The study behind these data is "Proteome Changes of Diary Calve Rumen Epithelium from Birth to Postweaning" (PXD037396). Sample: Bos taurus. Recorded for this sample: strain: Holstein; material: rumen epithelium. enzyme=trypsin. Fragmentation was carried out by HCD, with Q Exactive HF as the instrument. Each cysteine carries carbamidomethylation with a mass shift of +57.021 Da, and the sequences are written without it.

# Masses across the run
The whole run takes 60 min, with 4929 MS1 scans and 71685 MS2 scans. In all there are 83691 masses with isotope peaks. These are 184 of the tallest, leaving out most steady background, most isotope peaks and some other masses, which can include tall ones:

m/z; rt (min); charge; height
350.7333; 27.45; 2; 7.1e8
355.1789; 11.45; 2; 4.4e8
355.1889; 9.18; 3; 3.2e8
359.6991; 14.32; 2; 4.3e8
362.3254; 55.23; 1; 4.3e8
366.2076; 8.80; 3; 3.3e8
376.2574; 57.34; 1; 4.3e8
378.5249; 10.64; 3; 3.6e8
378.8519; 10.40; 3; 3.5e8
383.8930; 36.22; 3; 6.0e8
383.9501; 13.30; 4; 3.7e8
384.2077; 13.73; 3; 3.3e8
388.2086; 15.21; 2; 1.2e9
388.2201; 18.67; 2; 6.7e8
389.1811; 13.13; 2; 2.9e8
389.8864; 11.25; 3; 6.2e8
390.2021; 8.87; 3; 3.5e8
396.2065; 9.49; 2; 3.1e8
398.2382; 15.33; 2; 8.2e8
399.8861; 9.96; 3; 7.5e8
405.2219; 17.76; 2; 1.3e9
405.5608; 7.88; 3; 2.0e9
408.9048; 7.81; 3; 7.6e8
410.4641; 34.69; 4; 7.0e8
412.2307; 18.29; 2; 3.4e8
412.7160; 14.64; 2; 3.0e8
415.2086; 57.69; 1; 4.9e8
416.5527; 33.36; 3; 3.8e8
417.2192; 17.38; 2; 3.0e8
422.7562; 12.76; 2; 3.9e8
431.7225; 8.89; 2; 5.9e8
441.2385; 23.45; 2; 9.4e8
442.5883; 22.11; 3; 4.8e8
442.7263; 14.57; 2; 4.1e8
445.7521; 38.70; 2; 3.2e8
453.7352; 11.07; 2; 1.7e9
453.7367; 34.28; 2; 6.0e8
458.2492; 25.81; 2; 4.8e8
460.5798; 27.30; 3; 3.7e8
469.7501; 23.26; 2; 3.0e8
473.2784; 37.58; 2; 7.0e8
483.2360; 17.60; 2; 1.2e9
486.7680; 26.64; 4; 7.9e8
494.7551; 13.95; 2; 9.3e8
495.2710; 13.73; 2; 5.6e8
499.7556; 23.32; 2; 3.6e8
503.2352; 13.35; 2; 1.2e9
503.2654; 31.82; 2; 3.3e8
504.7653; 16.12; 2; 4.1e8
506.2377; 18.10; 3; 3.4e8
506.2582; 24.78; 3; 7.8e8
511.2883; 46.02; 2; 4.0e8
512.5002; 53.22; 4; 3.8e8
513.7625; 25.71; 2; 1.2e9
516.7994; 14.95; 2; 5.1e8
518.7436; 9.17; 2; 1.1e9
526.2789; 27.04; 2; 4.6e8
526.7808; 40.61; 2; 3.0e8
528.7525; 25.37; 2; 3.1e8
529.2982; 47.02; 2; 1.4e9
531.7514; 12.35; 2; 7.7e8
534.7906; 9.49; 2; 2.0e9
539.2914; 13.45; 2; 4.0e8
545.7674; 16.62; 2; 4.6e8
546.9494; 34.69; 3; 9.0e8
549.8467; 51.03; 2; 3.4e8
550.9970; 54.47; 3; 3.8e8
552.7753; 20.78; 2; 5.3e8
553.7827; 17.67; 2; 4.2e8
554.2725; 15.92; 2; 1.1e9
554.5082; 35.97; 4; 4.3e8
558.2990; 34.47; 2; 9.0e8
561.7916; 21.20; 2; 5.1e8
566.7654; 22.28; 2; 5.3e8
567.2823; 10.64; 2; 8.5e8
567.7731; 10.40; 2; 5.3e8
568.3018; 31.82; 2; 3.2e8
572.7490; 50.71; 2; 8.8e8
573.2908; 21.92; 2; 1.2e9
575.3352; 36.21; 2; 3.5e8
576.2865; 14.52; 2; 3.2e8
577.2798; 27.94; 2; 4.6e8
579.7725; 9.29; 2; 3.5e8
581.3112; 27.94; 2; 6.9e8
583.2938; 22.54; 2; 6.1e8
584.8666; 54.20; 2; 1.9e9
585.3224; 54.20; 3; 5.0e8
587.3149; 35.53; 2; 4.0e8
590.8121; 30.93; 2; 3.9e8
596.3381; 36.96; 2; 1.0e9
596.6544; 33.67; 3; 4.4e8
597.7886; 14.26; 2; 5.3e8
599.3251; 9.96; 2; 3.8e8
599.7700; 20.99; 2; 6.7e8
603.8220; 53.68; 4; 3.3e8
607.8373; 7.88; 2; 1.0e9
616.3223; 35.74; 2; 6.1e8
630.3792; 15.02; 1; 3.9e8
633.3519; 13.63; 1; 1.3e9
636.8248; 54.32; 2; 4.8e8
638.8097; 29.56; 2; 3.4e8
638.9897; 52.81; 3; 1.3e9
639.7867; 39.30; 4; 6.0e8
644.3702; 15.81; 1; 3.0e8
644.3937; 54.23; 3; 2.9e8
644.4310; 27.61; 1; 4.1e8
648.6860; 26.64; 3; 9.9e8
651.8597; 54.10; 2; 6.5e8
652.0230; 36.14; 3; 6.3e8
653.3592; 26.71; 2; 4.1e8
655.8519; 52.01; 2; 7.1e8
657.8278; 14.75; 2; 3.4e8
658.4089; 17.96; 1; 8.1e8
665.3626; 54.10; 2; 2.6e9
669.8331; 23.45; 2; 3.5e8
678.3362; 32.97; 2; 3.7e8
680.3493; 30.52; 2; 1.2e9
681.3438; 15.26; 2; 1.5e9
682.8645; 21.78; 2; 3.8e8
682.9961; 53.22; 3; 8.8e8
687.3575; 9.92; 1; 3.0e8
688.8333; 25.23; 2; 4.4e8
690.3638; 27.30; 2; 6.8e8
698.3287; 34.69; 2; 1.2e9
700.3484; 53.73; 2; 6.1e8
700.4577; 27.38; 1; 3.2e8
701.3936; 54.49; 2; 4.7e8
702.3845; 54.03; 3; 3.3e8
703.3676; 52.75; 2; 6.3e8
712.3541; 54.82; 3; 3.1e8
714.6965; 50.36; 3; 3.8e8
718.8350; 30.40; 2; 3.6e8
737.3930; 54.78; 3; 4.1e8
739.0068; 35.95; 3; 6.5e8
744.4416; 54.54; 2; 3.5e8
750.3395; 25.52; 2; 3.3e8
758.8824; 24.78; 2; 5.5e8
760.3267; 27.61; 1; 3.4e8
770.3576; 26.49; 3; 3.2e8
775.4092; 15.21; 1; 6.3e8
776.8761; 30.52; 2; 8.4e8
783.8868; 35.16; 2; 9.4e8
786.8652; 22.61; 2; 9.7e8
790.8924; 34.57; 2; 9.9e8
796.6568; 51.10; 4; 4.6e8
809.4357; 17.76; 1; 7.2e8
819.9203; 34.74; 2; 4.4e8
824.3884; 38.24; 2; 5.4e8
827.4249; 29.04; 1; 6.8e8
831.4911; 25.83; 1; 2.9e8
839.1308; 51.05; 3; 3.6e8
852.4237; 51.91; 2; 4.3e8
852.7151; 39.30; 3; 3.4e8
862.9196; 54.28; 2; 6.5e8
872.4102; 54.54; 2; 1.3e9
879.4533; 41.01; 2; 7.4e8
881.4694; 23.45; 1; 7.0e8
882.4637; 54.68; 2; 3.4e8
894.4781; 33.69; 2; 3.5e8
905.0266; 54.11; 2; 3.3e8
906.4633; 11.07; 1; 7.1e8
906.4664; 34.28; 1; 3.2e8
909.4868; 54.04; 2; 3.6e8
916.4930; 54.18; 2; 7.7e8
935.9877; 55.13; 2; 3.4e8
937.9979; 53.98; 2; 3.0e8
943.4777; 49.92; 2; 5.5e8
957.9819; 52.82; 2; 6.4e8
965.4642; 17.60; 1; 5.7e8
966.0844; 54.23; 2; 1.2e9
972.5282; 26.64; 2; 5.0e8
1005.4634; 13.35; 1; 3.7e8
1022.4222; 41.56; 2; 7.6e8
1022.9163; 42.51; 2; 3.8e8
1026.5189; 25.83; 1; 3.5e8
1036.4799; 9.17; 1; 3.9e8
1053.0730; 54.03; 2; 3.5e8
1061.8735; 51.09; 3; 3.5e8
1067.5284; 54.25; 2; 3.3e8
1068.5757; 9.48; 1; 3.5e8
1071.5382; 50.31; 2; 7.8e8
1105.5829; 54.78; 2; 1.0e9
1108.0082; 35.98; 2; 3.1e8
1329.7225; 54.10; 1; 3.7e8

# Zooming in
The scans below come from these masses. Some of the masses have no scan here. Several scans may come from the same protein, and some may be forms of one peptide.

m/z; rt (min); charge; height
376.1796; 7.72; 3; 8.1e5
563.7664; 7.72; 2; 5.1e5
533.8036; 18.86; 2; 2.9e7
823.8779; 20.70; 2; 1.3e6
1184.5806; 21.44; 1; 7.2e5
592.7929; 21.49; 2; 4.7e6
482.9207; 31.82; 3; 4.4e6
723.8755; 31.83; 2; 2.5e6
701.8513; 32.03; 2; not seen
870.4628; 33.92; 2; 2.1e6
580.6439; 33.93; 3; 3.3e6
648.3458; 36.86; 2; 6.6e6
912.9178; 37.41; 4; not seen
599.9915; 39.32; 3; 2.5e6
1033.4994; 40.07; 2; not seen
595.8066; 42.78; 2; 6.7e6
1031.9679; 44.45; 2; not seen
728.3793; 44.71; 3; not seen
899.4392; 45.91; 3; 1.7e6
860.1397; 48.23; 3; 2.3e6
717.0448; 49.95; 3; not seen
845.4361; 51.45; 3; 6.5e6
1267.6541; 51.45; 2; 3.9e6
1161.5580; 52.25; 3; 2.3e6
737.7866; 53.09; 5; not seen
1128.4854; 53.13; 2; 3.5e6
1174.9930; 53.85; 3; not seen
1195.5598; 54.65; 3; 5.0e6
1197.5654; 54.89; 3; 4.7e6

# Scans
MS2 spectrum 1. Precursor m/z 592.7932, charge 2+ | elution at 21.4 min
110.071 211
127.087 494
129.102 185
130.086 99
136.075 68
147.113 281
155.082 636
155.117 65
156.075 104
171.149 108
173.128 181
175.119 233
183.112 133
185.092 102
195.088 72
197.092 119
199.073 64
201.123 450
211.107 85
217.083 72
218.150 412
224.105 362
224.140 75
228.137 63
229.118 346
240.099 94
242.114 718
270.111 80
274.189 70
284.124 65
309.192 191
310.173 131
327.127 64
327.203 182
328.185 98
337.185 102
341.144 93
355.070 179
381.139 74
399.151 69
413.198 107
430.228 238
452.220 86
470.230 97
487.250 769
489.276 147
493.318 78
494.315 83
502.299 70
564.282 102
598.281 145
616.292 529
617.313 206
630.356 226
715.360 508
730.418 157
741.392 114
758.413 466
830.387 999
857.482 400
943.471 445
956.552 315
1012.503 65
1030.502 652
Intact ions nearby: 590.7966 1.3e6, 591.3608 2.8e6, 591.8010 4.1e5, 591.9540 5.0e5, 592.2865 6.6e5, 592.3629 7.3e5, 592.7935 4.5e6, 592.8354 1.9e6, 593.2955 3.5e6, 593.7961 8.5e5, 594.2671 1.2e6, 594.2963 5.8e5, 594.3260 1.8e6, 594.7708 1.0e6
Identified fragments: y1 at 147.113, y2 at 218.150, y4 at 430.228, y5 at 487.250, y6 at 616.292, y7 at 715.360, y8 at 830.387, y9 at 943.471, y10 at 1030.502, y11²⁺ at 564.282, b2 at 155.082, b3 at 242.114, y1-H2O at 129.102, y1-NH3 at 130.086, y2-NH3 at 201.123, y4-NH3 at 413.198, y6-H2O at 598.281, b3-H2O at 224.105, b4-H2O at 337.185, a2 at 127.087, int(PS) at 185.092, int(EGP) at 284.124, int(GPDA) at 341.144, int(EGPD) at 399.151
Interpretation: GPSLDVEGPDAK, very high, 99%
Apparently also in the isolation window: EVVVQQEVVR/2 at m/z 592.84, with y1 at 175.119, b2 at 229.118, y2 at 274.189, b3 at 328.185, y4 at 502.299, y5 at 630.356, y6 at 758.413, y7 at 857.482, y8 at 956.552

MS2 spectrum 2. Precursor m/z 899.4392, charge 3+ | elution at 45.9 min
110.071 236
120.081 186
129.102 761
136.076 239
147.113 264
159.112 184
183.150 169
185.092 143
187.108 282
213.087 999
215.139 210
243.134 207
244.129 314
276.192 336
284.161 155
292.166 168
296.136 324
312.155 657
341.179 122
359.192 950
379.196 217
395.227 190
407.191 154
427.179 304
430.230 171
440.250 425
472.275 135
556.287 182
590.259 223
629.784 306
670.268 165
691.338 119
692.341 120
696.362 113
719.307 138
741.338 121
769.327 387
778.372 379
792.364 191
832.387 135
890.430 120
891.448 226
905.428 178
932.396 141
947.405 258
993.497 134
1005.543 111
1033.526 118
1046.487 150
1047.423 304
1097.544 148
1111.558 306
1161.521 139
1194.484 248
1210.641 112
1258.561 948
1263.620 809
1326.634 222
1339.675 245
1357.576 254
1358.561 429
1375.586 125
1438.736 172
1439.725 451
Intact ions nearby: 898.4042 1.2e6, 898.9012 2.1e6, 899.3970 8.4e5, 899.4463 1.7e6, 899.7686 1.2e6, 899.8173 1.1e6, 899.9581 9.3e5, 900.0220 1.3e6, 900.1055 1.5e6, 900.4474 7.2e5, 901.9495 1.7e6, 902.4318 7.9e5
Identified fragments: y1 at 147.113, y4 at 430.230, y5 at 590.259, y6 at 719.307, y7 at 832.387, y8 at 947.405, y9 at 1046.487, y10 at 1161.521, y11 at 1258.561, y11²⁺ at 629.784, b2 at 243.134, b11 at 1111.558, b11²⁺ at 556.287, b12 at 1210.641, b13 at 1339.675, b14 at 1438.736, y1-H2O at 129.102, b7-NH3 at 696.362, a2 at 215.139, int(PSV) at 284.161, int(VPD) at 312.155
Interpretation: LEGDLKGPSVDVEVPDVDLECPDAK, very high, 99%

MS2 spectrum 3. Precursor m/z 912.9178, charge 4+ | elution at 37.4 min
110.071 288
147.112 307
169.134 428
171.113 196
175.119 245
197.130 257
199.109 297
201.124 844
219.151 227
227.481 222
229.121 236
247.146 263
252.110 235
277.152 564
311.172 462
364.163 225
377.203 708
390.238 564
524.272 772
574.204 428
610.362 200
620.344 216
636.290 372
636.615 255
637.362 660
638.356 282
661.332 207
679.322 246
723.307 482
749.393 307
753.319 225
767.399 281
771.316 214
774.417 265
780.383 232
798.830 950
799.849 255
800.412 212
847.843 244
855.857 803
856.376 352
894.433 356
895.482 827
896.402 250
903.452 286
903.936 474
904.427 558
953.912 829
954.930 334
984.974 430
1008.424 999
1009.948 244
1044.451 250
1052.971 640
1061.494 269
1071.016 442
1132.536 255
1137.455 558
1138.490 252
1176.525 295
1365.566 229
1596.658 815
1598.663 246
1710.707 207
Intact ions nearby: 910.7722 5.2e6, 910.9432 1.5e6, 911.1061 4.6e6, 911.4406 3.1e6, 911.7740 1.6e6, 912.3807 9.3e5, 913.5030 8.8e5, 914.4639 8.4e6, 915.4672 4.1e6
Identified fragments: y1 at 175.119, y6 at 679.322, y10 at 1061.494, y11 at 1176.525, y14 at 1596.658, y14²⁺ at 798.830, y15 at 1710.707, y15²⁺ at 855.857, y17²⁺ at 953.912, y17³⁺ at 636.290, y19²⁺ at 1052.971, b6 at 661.332, b7 at 774.417, y10-NH3 at 1044.451, int(PVN) at 311.172, imm. H at 110.071
Interpretation: FAVTNQIGPVEGDSEPTPVNPCYDGSHTCATTAR, high, 90%

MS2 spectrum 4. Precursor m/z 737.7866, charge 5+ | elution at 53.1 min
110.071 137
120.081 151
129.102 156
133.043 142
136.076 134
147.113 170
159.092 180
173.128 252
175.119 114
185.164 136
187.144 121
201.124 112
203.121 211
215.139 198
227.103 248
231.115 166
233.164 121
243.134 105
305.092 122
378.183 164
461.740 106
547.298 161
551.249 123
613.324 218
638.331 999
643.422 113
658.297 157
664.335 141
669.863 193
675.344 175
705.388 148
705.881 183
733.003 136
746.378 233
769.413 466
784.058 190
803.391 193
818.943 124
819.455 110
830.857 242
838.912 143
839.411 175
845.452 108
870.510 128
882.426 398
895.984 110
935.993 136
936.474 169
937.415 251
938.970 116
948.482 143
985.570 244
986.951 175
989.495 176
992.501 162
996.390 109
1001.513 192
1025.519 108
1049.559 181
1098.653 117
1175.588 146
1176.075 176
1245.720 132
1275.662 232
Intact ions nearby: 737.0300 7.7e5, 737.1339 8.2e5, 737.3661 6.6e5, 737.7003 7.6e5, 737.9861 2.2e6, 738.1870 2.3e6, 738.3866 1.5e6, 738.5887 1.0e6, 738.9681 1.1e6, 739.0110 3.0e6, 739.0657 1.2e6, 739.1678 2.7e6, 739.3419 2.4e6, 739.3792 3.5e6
Identified fragments: y1 at 147.113, y5 at 551.249, y6 at 664.335, y9 at 948.482, y15²⁺ at 803.391, y16²⁺ at 838.912, y17²⁺ at 882.426, y18²⁺ at 938.970, y19²⁺ at 989.495, b8 at 870.510, b11²⁺ at 613.324, b12²⁺ at 669.863, b13²⁺ at 705.388, b14²⁺ at 769.413, b15²⁺ at 818.943, y1-H2O at 129.102, b2-H2O²⁺ at 120.081, b17-H2O²⁺ at 895.984, b23-NH3²⁺ at 1175.588, y16²⁺+i at 839.411
Interpretation: KQSKPVTTPEEIAQVATISAN(+0.98)GDKEIGNIISDAMK, moderate, 75%

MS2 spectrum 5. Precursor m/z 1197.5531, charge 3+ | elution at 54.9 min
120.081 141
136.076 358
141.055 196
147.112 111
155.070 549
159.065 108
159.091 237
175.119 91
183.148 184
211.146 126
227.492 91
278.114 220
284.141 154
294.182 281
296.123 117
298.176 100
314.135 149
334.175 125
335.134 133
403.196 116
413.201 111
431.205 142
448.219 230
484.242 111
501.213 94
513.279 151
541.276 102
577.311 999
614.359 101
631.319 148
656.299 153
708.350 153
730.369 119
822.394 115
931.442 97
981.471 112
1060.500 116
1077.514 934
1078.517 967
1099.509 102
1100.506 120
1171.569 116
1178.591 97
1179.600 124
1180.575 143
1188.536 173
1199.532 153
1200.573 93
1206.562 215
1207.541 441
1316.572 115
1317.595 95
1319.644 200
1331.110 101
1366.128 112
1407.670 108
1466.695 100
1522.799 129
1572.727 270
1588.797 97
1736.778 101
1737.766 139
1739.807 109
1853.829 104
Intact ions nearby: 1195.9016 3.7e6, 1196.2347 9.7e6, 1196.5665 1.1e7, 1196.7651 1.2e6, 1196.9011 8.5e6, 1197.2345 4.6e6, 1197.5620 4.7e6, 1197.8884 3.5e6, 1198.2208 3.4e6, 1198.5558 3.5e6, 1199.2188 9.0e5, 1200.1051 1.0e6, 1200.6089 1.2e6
Identified fragments: none
Interpretation: no reliable match

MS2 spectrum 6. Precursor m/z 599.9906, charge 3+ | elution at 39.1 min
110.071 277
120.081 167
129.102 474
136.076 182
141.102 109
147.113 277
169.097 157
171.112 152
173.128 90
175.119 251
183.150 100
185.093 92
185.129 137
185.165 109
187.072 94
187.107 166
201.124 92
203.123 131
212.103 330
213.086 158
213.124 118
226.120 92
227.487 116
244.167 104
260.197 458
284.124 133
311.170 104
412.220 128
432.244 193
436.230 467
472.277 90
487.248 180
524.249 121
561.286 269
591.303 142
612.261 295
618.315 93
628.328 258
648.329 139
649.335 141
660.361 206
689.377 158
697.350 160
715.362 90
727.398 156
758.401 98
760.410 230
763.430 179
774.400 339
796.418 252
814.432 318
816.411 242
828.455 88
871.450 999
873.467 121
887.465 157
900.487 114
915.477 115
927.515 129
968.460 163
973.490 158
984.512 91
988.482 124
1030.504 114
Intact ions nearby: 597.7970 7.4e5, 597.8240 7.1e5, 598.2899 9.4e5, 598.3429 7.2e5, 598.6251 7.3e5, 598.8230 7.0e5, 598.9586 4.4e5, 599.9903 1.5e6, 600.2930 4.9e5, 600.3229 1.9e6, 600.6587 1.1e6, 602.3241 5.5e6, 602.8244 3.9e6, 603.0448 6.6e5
Identified fragments: y1 at 147.113, y2 at 260.197, y4 at 432.244, y5 at 561.286, y6 at 660.361, y7 at 774.400, y8 at 871.450, y8²⁺ at 436.230, b6 at 628.328, b7 at 727.398, b8 at 814.432, b9 at 927.515, y1-H2O at 129.102, b8-H2O at 796.418, int(PNV) at 311.170, int(SLPN) at 412.220, int(PNVEGD) at 612.261
Interpretation: VKGEVDVSLPNVEGDLK, very high, 99%

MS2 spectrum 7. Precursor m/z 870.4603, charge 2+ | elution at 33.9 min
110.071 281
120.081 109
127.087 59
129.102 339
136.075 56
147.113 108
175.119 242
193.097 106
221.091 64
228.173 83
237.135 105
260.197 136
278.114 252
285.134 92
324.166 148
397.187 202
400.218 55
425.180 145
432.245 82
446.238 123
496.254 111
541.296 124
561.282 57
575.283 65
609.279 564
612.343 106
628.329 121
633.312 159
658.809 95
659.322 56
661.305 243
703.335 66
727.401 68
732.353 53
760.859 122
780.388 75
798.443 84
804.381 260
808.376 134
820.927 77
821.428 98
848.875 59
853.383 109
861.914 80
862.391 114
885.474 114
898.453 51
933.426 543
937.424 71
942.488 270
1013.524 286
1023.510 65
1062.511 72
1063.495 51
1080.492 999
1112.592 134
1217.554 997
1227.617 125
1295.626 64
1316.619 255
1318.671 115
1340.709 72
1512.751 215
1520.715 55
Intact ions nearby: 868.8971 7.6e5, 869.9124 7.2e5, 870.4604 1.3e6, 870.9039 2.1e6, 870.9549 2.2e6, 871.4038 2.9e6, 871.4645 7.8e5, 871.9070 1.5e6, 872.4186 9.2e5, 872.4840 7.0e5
Identified fragments: y1 at 147.113, y2 at 260.197, y4 at 432.245, y5 at 561.282, y8 at 885.474, y9 at 942.488, y10 at 1013.524, y11 at 1112.592, y12 at 1227.617, y13 at 1340.709, y15 at 1512.751, y16²⁺ at 820.927, b2 at 228.173, b4 at 400.218, b6 at 628.329, b7 at 727.401, b8 at 798.443, y1-H2O at 129.102, b15-NH3²⁺ at 732.353, y16²⁺+i at 821.428
Interpretation: VKGDLDVAGPNLEGDLK, very high, 99%

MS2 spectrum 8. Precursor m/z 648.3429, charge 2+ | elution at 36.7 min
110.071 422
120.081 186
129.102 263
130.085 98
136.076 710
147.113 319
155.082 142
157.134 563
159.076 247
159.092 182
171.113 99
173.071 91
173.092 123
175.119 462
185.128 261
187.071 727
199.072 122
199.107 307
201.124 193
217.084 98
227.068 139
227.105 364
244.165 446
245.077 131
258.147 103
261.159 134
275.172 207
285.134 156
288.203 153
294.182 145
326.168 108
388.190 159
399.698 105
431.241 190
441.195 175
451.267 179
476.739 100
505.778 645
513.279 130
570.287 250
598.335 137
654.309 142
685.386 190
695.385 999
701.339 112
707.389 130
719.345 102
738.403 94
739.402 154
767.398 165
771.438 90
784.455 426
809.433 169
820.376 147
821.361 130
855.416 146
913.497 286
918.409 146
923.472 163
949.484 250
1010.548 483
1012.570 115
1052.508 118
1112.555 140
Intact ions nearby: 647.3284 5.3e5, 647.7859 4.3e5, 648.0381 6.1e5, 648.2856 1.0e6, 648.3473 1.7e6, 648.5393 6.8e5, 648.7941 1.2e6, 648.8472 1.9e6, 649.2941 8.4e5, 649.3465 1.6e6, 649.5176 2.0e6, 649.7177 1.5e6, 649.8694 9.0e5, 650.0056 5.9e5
Identified fragments: y1 at 147.113, y2 at 244.165, y6 at 685.386, y7 at 784.455, y8 at 913.497, y9 at 1010.548, y9²⁺ at 505.778, b2 at 187.071, y1-H2O at 129.102, y1-NH3 at 130.085, a2 at 159.076, a3 at 258.147, int(EVP) at 326.168, int(PEVD) at 441.195, int(PEVDVN) at 654.309
Interpretation: GEVPEVDVNLPK, very high, 99%

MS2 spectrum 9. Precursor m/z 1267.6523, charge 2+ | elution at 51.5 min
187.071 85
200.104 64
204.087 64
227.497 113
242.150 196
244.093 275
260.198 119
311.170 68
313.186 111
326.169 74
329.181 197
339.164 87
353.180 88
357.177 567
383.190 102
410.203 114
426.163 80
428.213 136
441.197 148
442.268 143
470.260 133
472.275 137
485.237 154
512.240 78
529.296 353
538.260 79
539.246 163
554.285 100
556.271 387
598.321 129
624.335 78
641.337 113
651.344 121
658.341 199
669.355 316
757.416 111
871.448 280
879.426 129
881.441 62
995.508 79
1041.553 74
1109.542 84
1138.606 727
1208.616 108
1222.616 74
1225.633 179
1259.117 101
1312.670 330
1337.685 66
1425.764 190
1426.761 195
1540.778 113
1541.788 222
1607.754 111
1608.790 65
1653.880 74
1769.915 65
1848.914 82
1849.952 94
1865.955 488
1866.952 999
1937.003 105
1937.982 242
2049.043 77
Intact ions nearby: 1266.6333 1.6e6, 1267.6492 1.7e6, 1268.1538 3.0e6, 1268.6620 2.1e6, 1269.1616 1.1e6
Identified fragments: y2 at 260.198, y4 at 472.275, y5 at 529.296, y6 at 658.341, y7 at 757.416, y8 at 871.448, y10 at 1041.553, y11 at 1138.606, y12 at 1225.633, y13 at 1312.670, y14 at 1425.764, y15 at 1540.778, y16 at 1653.880, y18 at 1865.955, y19 at 1937.003, b4 at 357.177, b5 at 470.260, b6 at 598.321, b7 at 669.355, b9 at 881.441, b11 at 1109.542, b12 at 1222.616, y12-NH3 at 1208.616, y18-NH3 at 1848.914, b4-H2O at 339.164, b7-H2O at 651.344, a4 at 329.181, a5 at 442.268, prec-NH3²⁺ at 1259.117, int(GE) at 187.071, int(QA) at 200.104, int(IQ) at 242.150, int(GGE) at 244.093, int(IQA) at 313.186, int(PDL) at 326.169, int(VEGP) at 383.190, int(GEIQ) at 428.213, int(PDLD) at 441.197, int(PDLDI) at 554.285, y14+i at 1426.761, y18+i at 1866.952
Interpretation: IGGEIQAPDLDISSPGINVEGPDIK, very high, 99%

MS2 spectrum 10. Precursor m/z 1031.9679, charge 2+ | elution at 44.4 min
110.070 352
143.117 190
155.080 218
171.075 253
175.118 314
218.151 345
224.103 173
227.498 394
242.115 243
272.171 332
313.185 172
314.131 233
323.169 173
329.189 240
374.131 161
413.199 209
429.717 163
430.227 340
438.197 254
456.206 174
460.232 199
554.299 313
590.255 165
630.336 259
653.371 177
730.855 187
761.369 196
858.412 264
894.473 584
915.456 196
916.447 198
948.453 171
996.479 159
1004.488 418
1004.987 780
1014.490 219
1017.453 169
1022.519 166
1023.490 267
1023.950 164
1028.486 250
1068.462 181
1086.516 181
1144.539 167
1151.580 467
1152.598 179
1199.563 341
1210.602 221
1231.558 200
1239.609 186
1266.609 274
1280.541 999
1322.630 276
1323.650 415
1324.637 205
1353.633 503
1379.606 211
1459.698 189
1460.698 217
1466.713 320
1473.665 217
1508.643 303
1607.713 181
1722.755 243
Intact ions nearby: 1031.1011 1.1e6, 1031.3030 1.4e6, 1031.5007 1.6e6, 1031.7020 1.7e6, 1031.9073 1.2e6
Identified fragments: y2 at 218.151, y4 at 430.227, y5 at 590.255, y9 at 1068.462, y11 at 1280.541, y12 at 1379.606, y13 at 1508.643, y14 at 1607.713, y15 at 1722.755, b2 at 155.080, b3 at 242.115, b5 at 456.206, b12 at 1231.558, b14 at 1473.665, y4-NH3 at 413.199, b3-H2O at 224.103, b4-H2O at 323.169, b5-H2O at 438.197
Interpretation: GPSVDVEVPDVDLECPDAK + a sodium ion in place of a proton (+21.982 Da) (site open), high, 90%

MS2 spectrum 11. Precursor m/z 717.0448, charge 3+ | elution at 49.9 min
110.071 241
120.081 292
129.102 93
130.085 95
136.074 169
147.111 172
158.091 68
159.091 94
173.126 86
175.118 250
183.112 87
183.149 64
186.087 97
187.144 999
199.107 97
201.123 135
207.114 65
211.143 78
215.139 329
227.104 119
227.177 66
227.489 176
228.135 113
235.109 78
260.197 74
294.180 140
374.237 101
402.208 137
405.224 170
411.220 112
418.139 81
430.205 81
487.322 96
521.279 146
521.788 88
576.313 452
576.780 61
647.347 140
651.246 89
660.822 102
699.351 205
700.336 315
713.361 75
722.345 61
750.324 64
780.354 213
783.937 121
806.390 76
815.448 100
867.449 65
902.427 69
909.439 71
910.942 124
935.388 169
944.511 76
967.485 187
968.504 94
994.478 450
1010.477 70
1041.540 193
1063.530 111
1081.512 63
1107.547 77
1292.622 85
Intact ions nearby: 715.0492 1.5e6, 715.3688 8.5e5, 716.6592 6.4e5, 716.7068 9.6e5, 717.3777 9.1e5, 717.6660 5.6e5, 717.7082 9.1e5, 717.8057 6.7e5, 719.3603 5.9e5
Identified fragments: y1 at 147.111, y2 at 260.197, y3²⁺ at 187.144, y4 at 487.322, y8 at 944.511, y9 at 1107.547, y1-H2O at 129.102, y1-NH3 at 130.085, imm. Y at 136.074, imm. W at 159.091
Interpretation: KTLAPWKESYDNLDNILK with an M+1 precursor, low, 55%; or KTLAPWKESYDN(+0.98)LDNILK, very low, 10%; or PAKASQGSRTGPEAFSGM(+15.99)ILK, very low, 5%

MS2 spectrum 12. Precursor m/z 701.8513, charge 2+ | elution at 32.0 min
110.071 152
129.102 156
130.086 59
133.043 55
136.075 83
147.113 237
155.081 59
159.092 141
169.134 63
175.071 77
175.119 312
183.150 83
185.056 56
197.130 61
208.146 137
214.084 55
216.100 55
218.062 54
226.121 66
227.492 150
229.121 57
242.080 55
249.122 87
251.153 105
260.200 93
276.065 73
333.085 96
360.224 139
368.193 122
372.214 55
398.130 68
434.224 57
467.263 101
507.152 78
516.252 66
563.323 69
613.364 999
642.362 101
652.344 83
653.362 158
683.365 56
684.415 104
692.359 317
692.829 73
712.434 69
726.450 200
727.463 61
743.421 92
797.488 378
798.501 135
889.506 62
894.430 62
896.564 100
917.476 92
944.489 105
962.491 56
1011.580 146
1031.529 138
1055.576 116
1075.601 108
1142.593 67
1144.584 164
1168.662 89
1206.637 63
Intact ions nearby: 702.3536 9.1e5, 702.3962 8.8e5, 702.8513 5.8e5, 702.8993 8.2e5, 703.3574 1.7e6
Identified fragments: y1 at 147.113, y3 at 360.224, y6 at 613.364, y7 at 726.450, y8 at 797.488, y9 at 896.564, y10 at 1011.580, b2 at 175.071, b5 at 507.152, y1-H2O at 129.102, y1-NH3 at 130.086, b3-H2O at 214.084, int(GCD) at 333.085, int(PGVN) at 368.193, int(PGVNV) at 467.263, imm. C(cam) at 133.043
Interpretation: SSGCDVALPGVNVK, very high, 99%

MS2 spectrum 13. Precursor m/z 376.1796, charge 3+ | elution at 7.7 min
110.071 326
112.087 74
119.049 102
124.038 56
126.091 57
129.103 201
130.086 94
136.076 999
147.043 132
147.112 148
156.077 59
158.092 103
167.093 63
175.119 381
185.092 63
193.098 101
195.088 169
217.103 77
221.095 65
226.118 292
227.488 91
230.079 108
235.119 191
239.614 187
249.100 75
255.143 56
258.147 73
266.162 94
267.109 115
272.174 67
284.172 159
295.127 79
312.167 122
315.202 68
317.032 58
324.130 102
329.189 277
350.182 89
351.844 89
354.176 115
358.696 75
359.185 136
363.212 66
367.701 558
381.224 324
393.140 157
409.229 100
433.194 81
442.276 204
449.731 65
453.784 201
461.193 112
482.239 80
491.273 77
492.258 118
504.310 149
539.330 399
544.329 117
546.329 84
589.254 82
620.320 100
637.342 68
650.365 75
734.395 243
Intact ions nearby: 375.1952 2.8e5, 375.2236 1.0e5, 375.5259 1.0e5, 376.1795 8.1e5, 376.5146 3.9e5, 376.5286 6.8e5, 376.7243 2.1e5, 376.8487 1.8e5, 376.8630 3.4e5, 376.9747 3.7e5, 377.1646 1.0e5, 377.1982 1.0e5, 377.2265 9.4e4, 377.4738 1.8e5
Identified fragments: y1 at 147.112, y2 at 284.172, y3 at 381.224, y4²⁺ at 255.143, y5 at 637.342, y6 at 734.395, y6²⁺ at 367.701, y9²⁺ at 482.239, b2 at 221.095, b4 at 393.140, y1-H2O at 129.103, y1-NH3 at 130.086, y2-H2O at 266.162, y3-H2O at 363.212, y4-H2O at 491.273, y4-NH3 at 492.258, y5-NH3 at 620.320, y6-NH3²⁺ at 359.185, a2 at 193.098, int(GGD) at 230.079, int(PQQ) at 354.176, imm. H at 110.071, imm. Y at 136.076
Interpretation: YGGDPQQPHK, very high, 99%

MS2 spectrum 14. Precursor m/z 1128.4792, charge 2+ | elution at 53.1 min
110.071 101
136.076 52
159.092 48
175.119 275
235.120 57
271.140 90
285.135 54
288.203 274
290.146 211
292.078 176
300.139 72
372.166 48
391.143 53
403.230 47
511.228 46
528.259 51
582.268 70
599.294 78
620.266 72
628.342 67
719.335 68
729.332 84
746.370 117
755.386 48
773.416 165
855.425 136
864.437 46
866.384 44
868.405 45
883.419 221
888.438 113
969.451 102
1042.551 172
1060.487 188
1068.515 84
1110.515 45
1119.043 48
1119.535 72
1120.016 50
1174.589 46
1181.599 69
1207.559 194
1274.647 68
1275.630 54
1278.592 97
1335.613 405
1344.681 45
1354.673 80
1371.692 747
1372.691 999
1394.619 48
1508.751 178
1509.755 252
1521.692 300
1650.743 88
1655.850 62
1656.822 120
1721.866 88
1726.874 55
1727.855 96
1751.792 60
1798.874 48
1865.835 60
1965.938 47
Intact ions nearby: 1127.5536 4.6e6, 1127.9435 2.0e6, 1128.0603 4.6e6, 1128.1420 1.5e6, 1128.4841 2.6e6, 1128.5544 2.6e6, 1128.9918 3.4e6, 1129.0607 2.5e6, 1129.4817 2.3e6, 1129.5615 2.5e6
Identified fragments: y1 at 175.119, y2 at 288.203, y3 at 403.230, y7 at 773.416, y8 at 888.438, y10 at 1060.487, y11 at 1207.559, y12 at 1278.592, y13 at 1335.613, y14 at 1521.692, y15 at 1650.743, y16 at 1751.792, y17 at 1865.835, b2 at 292.078, b3 at 391.143, imm. W at 159.092
Interpretation: MCVNTEWGAFGDDGALEDIR, high, 90%

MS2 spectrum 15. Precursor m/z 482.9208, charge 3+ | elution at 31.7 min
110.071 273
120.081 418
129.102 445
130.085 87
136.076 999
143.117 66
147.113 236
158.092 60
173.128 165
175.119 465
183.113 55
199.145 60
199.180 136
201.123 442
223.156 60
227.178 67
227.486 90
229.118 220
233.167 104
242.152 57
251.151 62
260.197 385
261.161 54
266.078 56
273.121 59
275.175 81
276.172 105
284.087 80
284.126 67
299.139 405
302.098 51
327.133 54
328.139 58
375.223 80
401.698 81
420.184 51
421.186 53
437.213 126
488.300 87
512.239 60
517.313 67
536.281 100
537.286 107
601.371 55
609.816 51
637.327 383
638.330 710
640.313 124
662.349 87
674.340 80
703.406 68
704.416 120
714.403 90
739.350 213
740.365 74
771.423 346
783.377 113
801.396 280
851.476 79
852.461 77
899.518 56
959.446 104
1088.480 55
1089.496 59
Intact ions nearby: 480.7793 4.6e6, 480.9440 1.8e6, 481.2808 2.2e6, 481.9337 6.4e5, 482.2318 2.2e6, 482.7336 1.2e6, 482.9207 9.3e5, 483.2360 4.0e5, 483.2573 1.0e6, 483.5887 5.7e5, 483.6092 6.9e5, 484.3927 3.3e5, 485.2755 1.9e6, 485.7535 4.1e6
Identified fragments: y1 at 147.113, y2 at 260.197, y3 at 375.223, y6 at 714.403, y7 at 771.423, y8 at 899.518, y11²⁺ at 609.816, y12²⁺ at 674.340, b2 at 229.118, b9 at 959.446, y1-H2O at 129.102, y1-NH3 at 130.085, a2 at 201.123, int(EGD-H2O) at 284.087, int(GPE) at 284.126, int(EGD) at 302.098, imm. F at 120.081
Interpretation: VEGDFKGPEIDLK, very high, 99%

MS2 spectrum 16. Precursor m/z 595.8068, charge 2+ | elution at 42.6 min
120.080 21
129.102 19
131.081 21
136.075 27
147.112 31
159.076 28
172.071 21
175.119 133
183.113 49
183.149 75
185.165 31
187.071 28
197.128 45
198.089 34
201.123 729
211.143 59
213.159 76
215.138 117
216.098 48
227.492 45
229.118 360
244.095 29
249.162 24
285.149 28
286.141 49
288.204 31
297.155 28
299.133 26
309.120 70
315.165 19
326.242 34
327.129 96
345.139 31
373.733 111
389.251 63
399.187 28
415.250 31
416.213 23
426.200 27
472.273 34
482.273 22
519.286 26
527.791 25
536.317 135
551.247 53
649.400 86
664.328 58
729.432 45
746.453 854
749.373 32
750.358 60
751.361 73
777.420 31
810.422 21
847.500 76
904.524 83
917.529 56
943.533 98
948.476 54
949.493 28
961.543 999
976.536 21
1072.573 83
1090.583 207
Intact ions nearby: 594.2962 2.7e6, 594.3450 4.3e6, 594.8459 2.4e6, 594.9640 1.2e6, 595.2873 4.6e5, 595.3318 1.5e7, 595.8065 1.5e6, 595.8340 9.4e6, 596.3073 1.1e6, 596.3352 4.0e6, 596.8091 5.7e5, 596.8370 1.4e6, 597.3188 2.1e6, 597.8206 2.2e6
Identified fragments: y1 at 147.112, y5 at 551.247, y6 at 664.328, y7 at 777.420, y9 at 948.476, y1-H2O at 129.102, a2 at 215.138
Interpretation: EIGNIISDAMK, high, 90%
Apparently also in the isolation window: VEGGTPLFTLR/2 at m/z 595.33, with y1 at 175.119, b2 at 229.118, y2 at 288.204, y3 at 389.251, y4 at 536.317, y5 at 649.400, y6 at 746.453, y7 at 847.500, y8 at 904.524, y9 at 961.543, y10 at 1090.583

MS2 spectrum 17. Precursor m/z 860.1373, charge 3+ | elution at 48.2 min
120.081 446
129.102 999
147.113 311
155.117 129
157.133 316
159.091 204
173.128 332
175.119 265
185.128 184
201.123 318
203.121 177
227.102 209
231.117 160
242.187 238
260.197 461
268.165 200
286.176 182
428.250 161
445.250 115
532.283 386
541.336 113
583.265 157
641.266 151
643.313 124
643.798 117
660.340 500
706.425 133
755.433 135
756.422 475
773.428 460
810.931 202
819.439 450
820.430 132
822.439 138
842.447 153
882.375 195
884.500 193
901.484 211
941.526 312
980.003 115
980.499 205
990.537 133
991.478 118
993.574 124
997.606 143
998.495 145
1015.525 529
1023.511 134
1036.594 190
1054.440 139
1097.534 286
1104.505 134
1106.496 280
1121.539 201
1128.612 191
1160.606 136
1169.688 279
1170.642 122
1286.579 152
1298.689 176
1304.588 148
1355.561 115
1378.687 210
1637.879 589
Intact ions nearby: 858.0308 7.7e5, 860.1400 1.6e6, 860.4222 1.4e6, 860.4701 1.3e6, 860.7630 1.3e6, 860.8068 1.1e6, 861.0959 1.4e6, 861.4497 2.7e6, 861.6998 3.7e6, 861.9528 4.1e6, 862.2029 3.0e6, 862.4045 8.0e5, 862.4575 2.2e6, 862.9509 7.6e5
Identified fragments: y1 at 147.113, y2 at 260.197, y7 at 756.422, y9 at 997.606, y12 at 1298.689, y15 at 1637.879, y15²⁺ at 819.439, y23³⁺ at 822.439, b2 at 242.187, b4 at 428.250, b5 at 541.336, b7 at 755.433, b8 at 842.447, b9 at 941.526, y1-H2O at 129.102, y15-NH3²⁺ at 810.931, y22-NH3²⁺ at 1160.606, int(VSV-H2O) at 268.165, int(VSV) at 286.176
Interpretation: LKGEIDVSVPELEGDLKGPQVDIK, high, 90%

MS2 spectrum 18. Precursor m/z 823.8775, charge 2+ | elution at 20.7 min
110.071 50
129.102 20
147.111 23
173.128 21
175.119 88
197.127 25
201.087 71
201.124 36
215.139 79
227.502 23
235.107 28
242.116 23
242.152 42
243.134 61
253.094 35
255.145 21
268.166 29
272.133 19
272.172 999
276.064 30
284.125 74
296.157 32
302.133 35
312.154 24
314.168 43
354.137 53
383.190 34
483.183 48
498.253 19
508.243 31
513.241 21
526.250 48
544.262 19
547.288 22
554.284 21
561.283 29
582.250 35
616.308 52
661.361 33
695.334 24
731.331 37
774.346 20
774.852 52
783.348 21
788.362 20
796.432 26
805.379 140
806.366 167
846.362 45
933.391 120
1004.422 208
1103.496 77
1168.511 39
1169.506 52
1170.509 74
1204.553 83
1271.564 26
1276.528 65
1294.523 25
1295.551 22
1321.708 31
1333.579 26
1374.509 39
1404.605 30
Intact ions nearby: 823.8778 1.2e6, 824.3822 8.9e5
Identified fragments: y1 at 175.119, y2 at 272.172, y6 at 616.308, y7 at 731.331, y8 at 846.362, y9 at 933.391, y10 at 1004.422, y11 at 1103.496, y12 at 1204.553, y13 at 1333.579, y14 at 1404.605, b2 at 243.134, b3 at 314.168, b5 at 544.262, y2-NH3 at 255.145, b3-H2O at 296.157, b5-H2O at 526.250, a2 at 215.139, int(TV-CO) at 173.128, int(AE) at 201.087, int(TV) at 201.124, int(ADP) at 284.125, int(AET) at 302.133
Interpretation: ELAETVASDDGTADPR, very high, 99%

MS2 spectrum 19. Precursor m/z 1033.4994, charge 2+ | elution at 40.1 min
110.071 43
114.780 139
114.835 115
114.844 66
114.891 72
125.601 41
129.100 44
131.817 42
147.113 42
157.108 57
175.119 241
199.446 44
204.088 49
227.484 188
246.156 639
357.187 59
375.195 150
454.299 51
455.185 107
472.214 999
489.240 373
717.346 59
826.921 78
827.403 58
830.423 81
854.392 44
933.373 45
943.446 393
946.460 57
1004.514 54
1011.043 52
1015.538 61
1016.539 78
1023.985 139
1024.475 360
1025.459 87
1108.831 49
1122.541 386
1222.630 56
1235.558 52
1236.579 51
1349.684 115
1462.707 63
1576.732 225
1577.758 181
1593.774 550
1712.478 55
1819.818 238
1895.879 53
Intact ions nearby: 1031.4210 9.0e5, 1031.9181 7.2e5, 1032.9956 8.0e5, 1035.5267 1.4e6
Identified fragments: none
Interpretation: no peptide assigned

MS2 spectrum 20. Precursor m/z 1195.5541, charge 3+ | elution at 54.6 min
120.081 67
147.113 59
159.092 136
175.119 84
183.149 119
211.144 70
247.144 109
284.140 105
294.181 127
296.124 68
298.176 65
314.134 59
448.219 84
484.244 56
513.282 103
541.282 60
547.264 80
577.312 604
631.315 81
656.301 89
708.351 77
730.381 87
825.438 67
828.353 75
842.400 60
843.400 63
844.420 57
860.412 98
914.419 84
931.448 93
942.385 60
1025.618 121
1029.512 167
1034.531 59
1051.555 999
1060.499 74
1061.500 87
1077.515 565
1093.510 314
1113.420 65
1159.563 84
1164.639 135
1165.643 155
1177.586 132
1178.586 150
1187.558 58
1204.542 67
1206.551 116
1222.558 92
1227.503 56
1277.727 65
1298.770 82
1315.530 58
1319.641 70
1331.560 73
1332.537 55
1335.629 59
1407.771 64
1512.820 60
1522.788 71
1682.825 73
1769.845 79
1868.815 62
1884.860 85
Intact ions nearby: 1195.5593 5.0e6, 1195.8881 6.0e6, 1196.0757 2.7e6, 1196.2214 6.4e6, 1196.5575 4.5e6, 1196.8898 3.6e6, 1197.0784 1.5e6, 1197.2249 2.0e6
Identified fragments: y1 at 147.113, y2 at 294.181, y4 at 577.312, y5 at 708.351, y9 at 1077.515, y10 at 1206.551, y11 at 1319.641, y21²⁺ at 1204.542, b4 at 448.219, b8 at 860.412, b9 at 931.448, b11 at 1177.586, b8-H2O at 842.400, b9-NH3 at 914.419, b10-H2O at 1060.499, b10-NH3 at 1061.500, int(PDT-H2O) at 296.124, int(PIS) at 298.176, int(PDT) at 314.134, imm. F at 120.081, imm. W at 159.092, b8-H2O+i at 843.400, b11+i at 1178.586
Interpretation: IGYNPDTVAFVPISGWNGDDM(+15.99)LEPSANMPWFK, high, 85%

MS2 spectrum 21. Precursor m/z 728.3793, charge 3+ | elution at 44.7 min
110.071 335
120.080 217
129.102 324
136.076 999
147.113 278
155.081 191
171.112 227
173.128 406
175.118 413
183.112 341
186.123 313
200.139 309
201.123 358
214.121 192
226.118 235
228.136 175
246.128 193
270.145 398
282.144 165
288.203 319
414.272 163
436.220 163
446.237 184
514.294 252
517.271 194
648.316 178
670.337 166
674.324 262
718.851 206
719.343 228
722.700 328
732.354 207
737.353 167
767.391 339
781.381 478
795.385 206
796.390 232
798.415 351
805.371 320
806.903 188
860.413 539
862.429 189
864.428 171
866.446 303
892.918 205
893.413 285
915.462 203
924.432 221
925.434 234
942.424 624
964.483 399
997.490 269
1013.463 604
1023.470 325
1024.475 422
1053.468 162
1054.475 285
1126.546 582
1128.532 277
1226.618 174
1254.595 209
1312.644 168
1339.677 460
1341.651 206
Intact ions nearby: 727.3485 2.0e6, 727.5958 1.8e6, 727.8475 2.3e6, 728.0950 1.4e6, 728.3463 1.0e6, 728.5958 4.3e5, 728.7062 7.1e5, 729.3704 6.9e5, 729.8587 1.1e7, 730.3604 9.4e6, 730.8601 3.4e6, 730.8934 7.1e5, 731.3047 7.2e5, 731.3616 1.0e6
Identified fragments: y1 at 175.118, y2 at 288.203, y6 at 798.415, y12 at 1339.677, y12²⁺ at 670.337, y14²⁺ at 806.903, b2 at 228.136, b3-NH3 at 282.144, b10-H2O at 997.490, b13-NH3 at 1254.595, a2 at 200.139, imm. H at 110.071, imm. F at 120.080
Interpretation: QVAATVCIN(+0.98)GANAIHEFPLR with an M+1 precursor, very low, 25%

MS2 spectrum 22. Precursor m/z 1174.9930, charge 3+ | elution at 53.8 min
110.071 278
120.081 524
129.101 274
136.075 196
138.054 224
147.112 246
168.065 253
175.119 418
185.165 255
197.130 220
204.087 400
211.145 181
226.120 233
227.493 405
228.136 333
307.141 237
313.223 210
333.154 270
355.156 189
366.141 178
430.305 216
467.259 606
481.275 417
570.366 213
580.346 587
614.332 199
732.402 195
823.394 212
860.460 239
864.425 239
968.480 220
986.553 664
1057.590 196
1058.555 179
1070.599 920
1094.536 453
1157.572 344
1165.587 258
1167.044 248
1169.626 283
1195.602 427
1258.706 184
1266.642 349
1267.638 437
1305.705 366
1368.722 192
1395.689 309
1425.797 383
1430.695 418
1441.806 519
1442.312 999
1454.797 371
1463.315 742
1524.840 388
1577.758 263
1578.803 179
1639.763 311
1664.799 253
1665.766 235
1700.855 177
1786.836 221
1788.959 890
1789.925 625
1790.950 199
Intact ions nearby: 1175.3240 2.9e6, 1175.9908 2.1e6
Identified fragments: y1 at 147.112, y9 at 986.553, y10 at 1057.590, y12 at 1305.705, y17 at 1788.959, y28²⁺ at 1463.315, b3 at 228.136, y1-H2O at 129.101, y28-NH3²⁺ at 1454.797, b6-H2O at 481.275, b7-H2O at 580.346, imm. F at 120.081
Interpretation: IGGIGTVPVGR(+0.98)VETGVLKPGMVVTFAPVNVTTEVK, low, 40%

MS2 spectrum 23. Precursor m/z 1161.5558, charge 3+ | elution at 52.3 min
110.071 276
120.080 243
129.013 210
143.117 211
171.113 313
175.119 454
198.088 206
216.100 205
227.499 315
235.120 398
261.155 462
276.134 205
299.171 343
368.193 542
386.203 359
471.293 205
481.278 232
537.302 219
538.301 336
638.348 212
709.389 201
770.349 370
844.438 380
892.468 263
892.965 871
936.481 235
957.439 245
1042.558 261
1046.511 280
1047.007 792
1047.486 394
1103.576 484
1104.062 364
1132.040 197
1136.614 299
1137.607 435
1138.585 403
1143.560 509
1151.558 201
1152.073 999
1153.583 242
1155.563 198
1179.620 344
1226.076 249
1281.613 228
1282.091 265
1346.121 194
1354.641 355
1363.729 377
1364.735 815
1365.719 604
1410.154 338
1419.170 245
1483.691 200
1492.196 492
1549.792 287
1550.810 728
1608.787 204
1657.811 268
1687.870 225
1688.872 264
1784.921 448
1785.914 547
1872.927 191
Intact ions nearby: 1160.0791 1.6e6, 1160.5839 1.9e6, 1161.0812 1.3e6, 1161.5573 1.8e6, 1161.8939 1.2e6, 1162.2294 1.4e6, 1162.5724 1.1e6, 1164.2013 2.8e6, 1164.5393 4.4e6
Identified fragments: y2 at 261.155, y4 at 537.302, y5 at 638.348, y6 at 709.389, y9 at 1042.558, y10 at 1179.620, y13 at 1608.787, y19²⁺ at 1132.040, y21²⁺ at 1226.076, y23²⁺ at 1354.641, y25²⁺ at 1492.196, b2 at 171.113, b3 at 299.171, b4 at 386.203, y23-NH3²⁺ at 1346.121, y24-NH3²⁺ at 1410.154, y25-NH3²⁺ at 1483.691, b4-H2O at 368.193, b5-H2O at 481.278, a2 at 143.117, imm. H at 110.071, imm. F at 120.080, y4+i at 538.301
Interpretation: GLQSIFQEQGMTESVHTWQDHGYLATYINK with an M+1 precursor, high, 90%

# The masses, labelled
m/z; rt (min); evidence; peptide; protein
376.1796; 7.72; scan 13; YGGDPQQPHK; MRPL30
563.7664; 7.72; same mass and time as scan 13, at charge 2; YGGDPQQPHK; MRPL30
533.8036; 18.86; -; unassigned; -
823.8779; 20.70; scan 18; ELAETVASDDGTADPR; a variant or close relative of CLUH
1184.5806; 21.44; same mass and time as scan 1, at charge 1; GPSLDVEGPDAK; AHNAK
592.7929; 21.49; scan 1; GPSLDVEGPDAK; AHNAK
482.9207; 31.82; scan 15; VEGDFKGPEIDLK; AHNAK
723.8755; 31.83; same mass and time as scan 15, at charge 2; VEGDFKGPEIDLK; AHNAK
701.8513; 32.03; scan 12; SSGCDVALPGVNVK; AHNAK
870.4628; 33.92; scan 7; VKGDLDVAGPNLEGDLK; AHNAK
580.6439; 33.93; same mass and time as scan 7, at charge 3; VKGDLDVAGPNLEGDLK; AHNAK
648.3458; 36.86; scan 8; GEVPEVDVNLPK; AHNAK
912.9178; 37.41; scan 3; FAVTNQIGPVEGDSEPTPVNPCYDGSHTCATTAR; NID2
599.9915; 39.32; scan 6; VKGEVDVSLPNVEGDLK; AHNAK
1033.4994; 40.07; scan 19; unassigned; -
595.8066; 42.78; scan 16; EIGNIISDAMK; HSPD1
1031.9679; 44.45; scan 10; GPSVDVEVPDVDLECPDAK and a sodium ion in place of a proton (+21.982 Da), position not fixed by the fragments; AHNAK
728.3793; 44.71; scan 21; QVAATVCIN(+0.98)GANAIHEFPLR with an M+1 precursor (only a guess); Bile acid-CoA:amino acid N-acyltransferase (F1MBX4), if the peptide is right
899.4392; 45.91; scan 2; LEGDLKGPSVDVEVPDVDLECPDAK; AHNAK
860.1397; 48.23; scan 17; LKGEIDVSVPELEGDLKGPQVDIK; AHNAK
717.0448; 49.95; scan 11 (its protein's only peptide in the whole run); KTLAPWKESYDNLDNILK with an M+1 precursor (uncertain); GB1/RHD3-type G domain-containing protein (A0AAF6DMA1), if the peptide is right (rests on one peptide)
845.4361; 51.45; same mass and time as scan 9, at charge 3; IGGEIQAPDLDISSPGINVEGPDIK; AHNAK
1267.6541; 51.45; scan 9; IGGEIQAPDLDISSPGINVEGPDIK; AHNAK
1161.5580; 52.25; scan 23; GLQSIFQEQGMTESVHTWQDHGYLATYINK with an M+1 precursor; SMS
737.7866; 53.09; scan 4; KQSKPVTTPEEIAQVATISAN(+0.98)GDKEIGNIISDAMK (uncertain); HSPD1, if the peptide is right
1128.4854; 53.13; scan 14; MCVNTEWGAFGDDGALEDIR; HK1
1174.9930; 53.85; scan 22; IGGIGTVPVGR(+0.98)VETGVLKPGMVVTFAPVNVTTEVK (only a guess); EEF1A1, if the peptide is right
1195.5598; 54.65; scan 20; IGYNPDTVAFVPISGWNGDDM(+15.99)LEPSANMPWFK; EEF1A1 (or a close relative)
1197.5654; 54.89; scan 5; unassigned; -

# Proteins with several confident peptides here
- Scans 1, 2, 6, 7, 8, 9, 10, 12, 15 and 17: 10 peptides of AHNAK nucleoprotein (AHNAK, A0A3Q1NE82). These scans cover residues 2053-2095, 2138-2162, 2656-2668, 2961-2972, 3029-3045, 3225-3241, 4629-4640, 4857-4881 and 5249-5262 of its 5640 residues.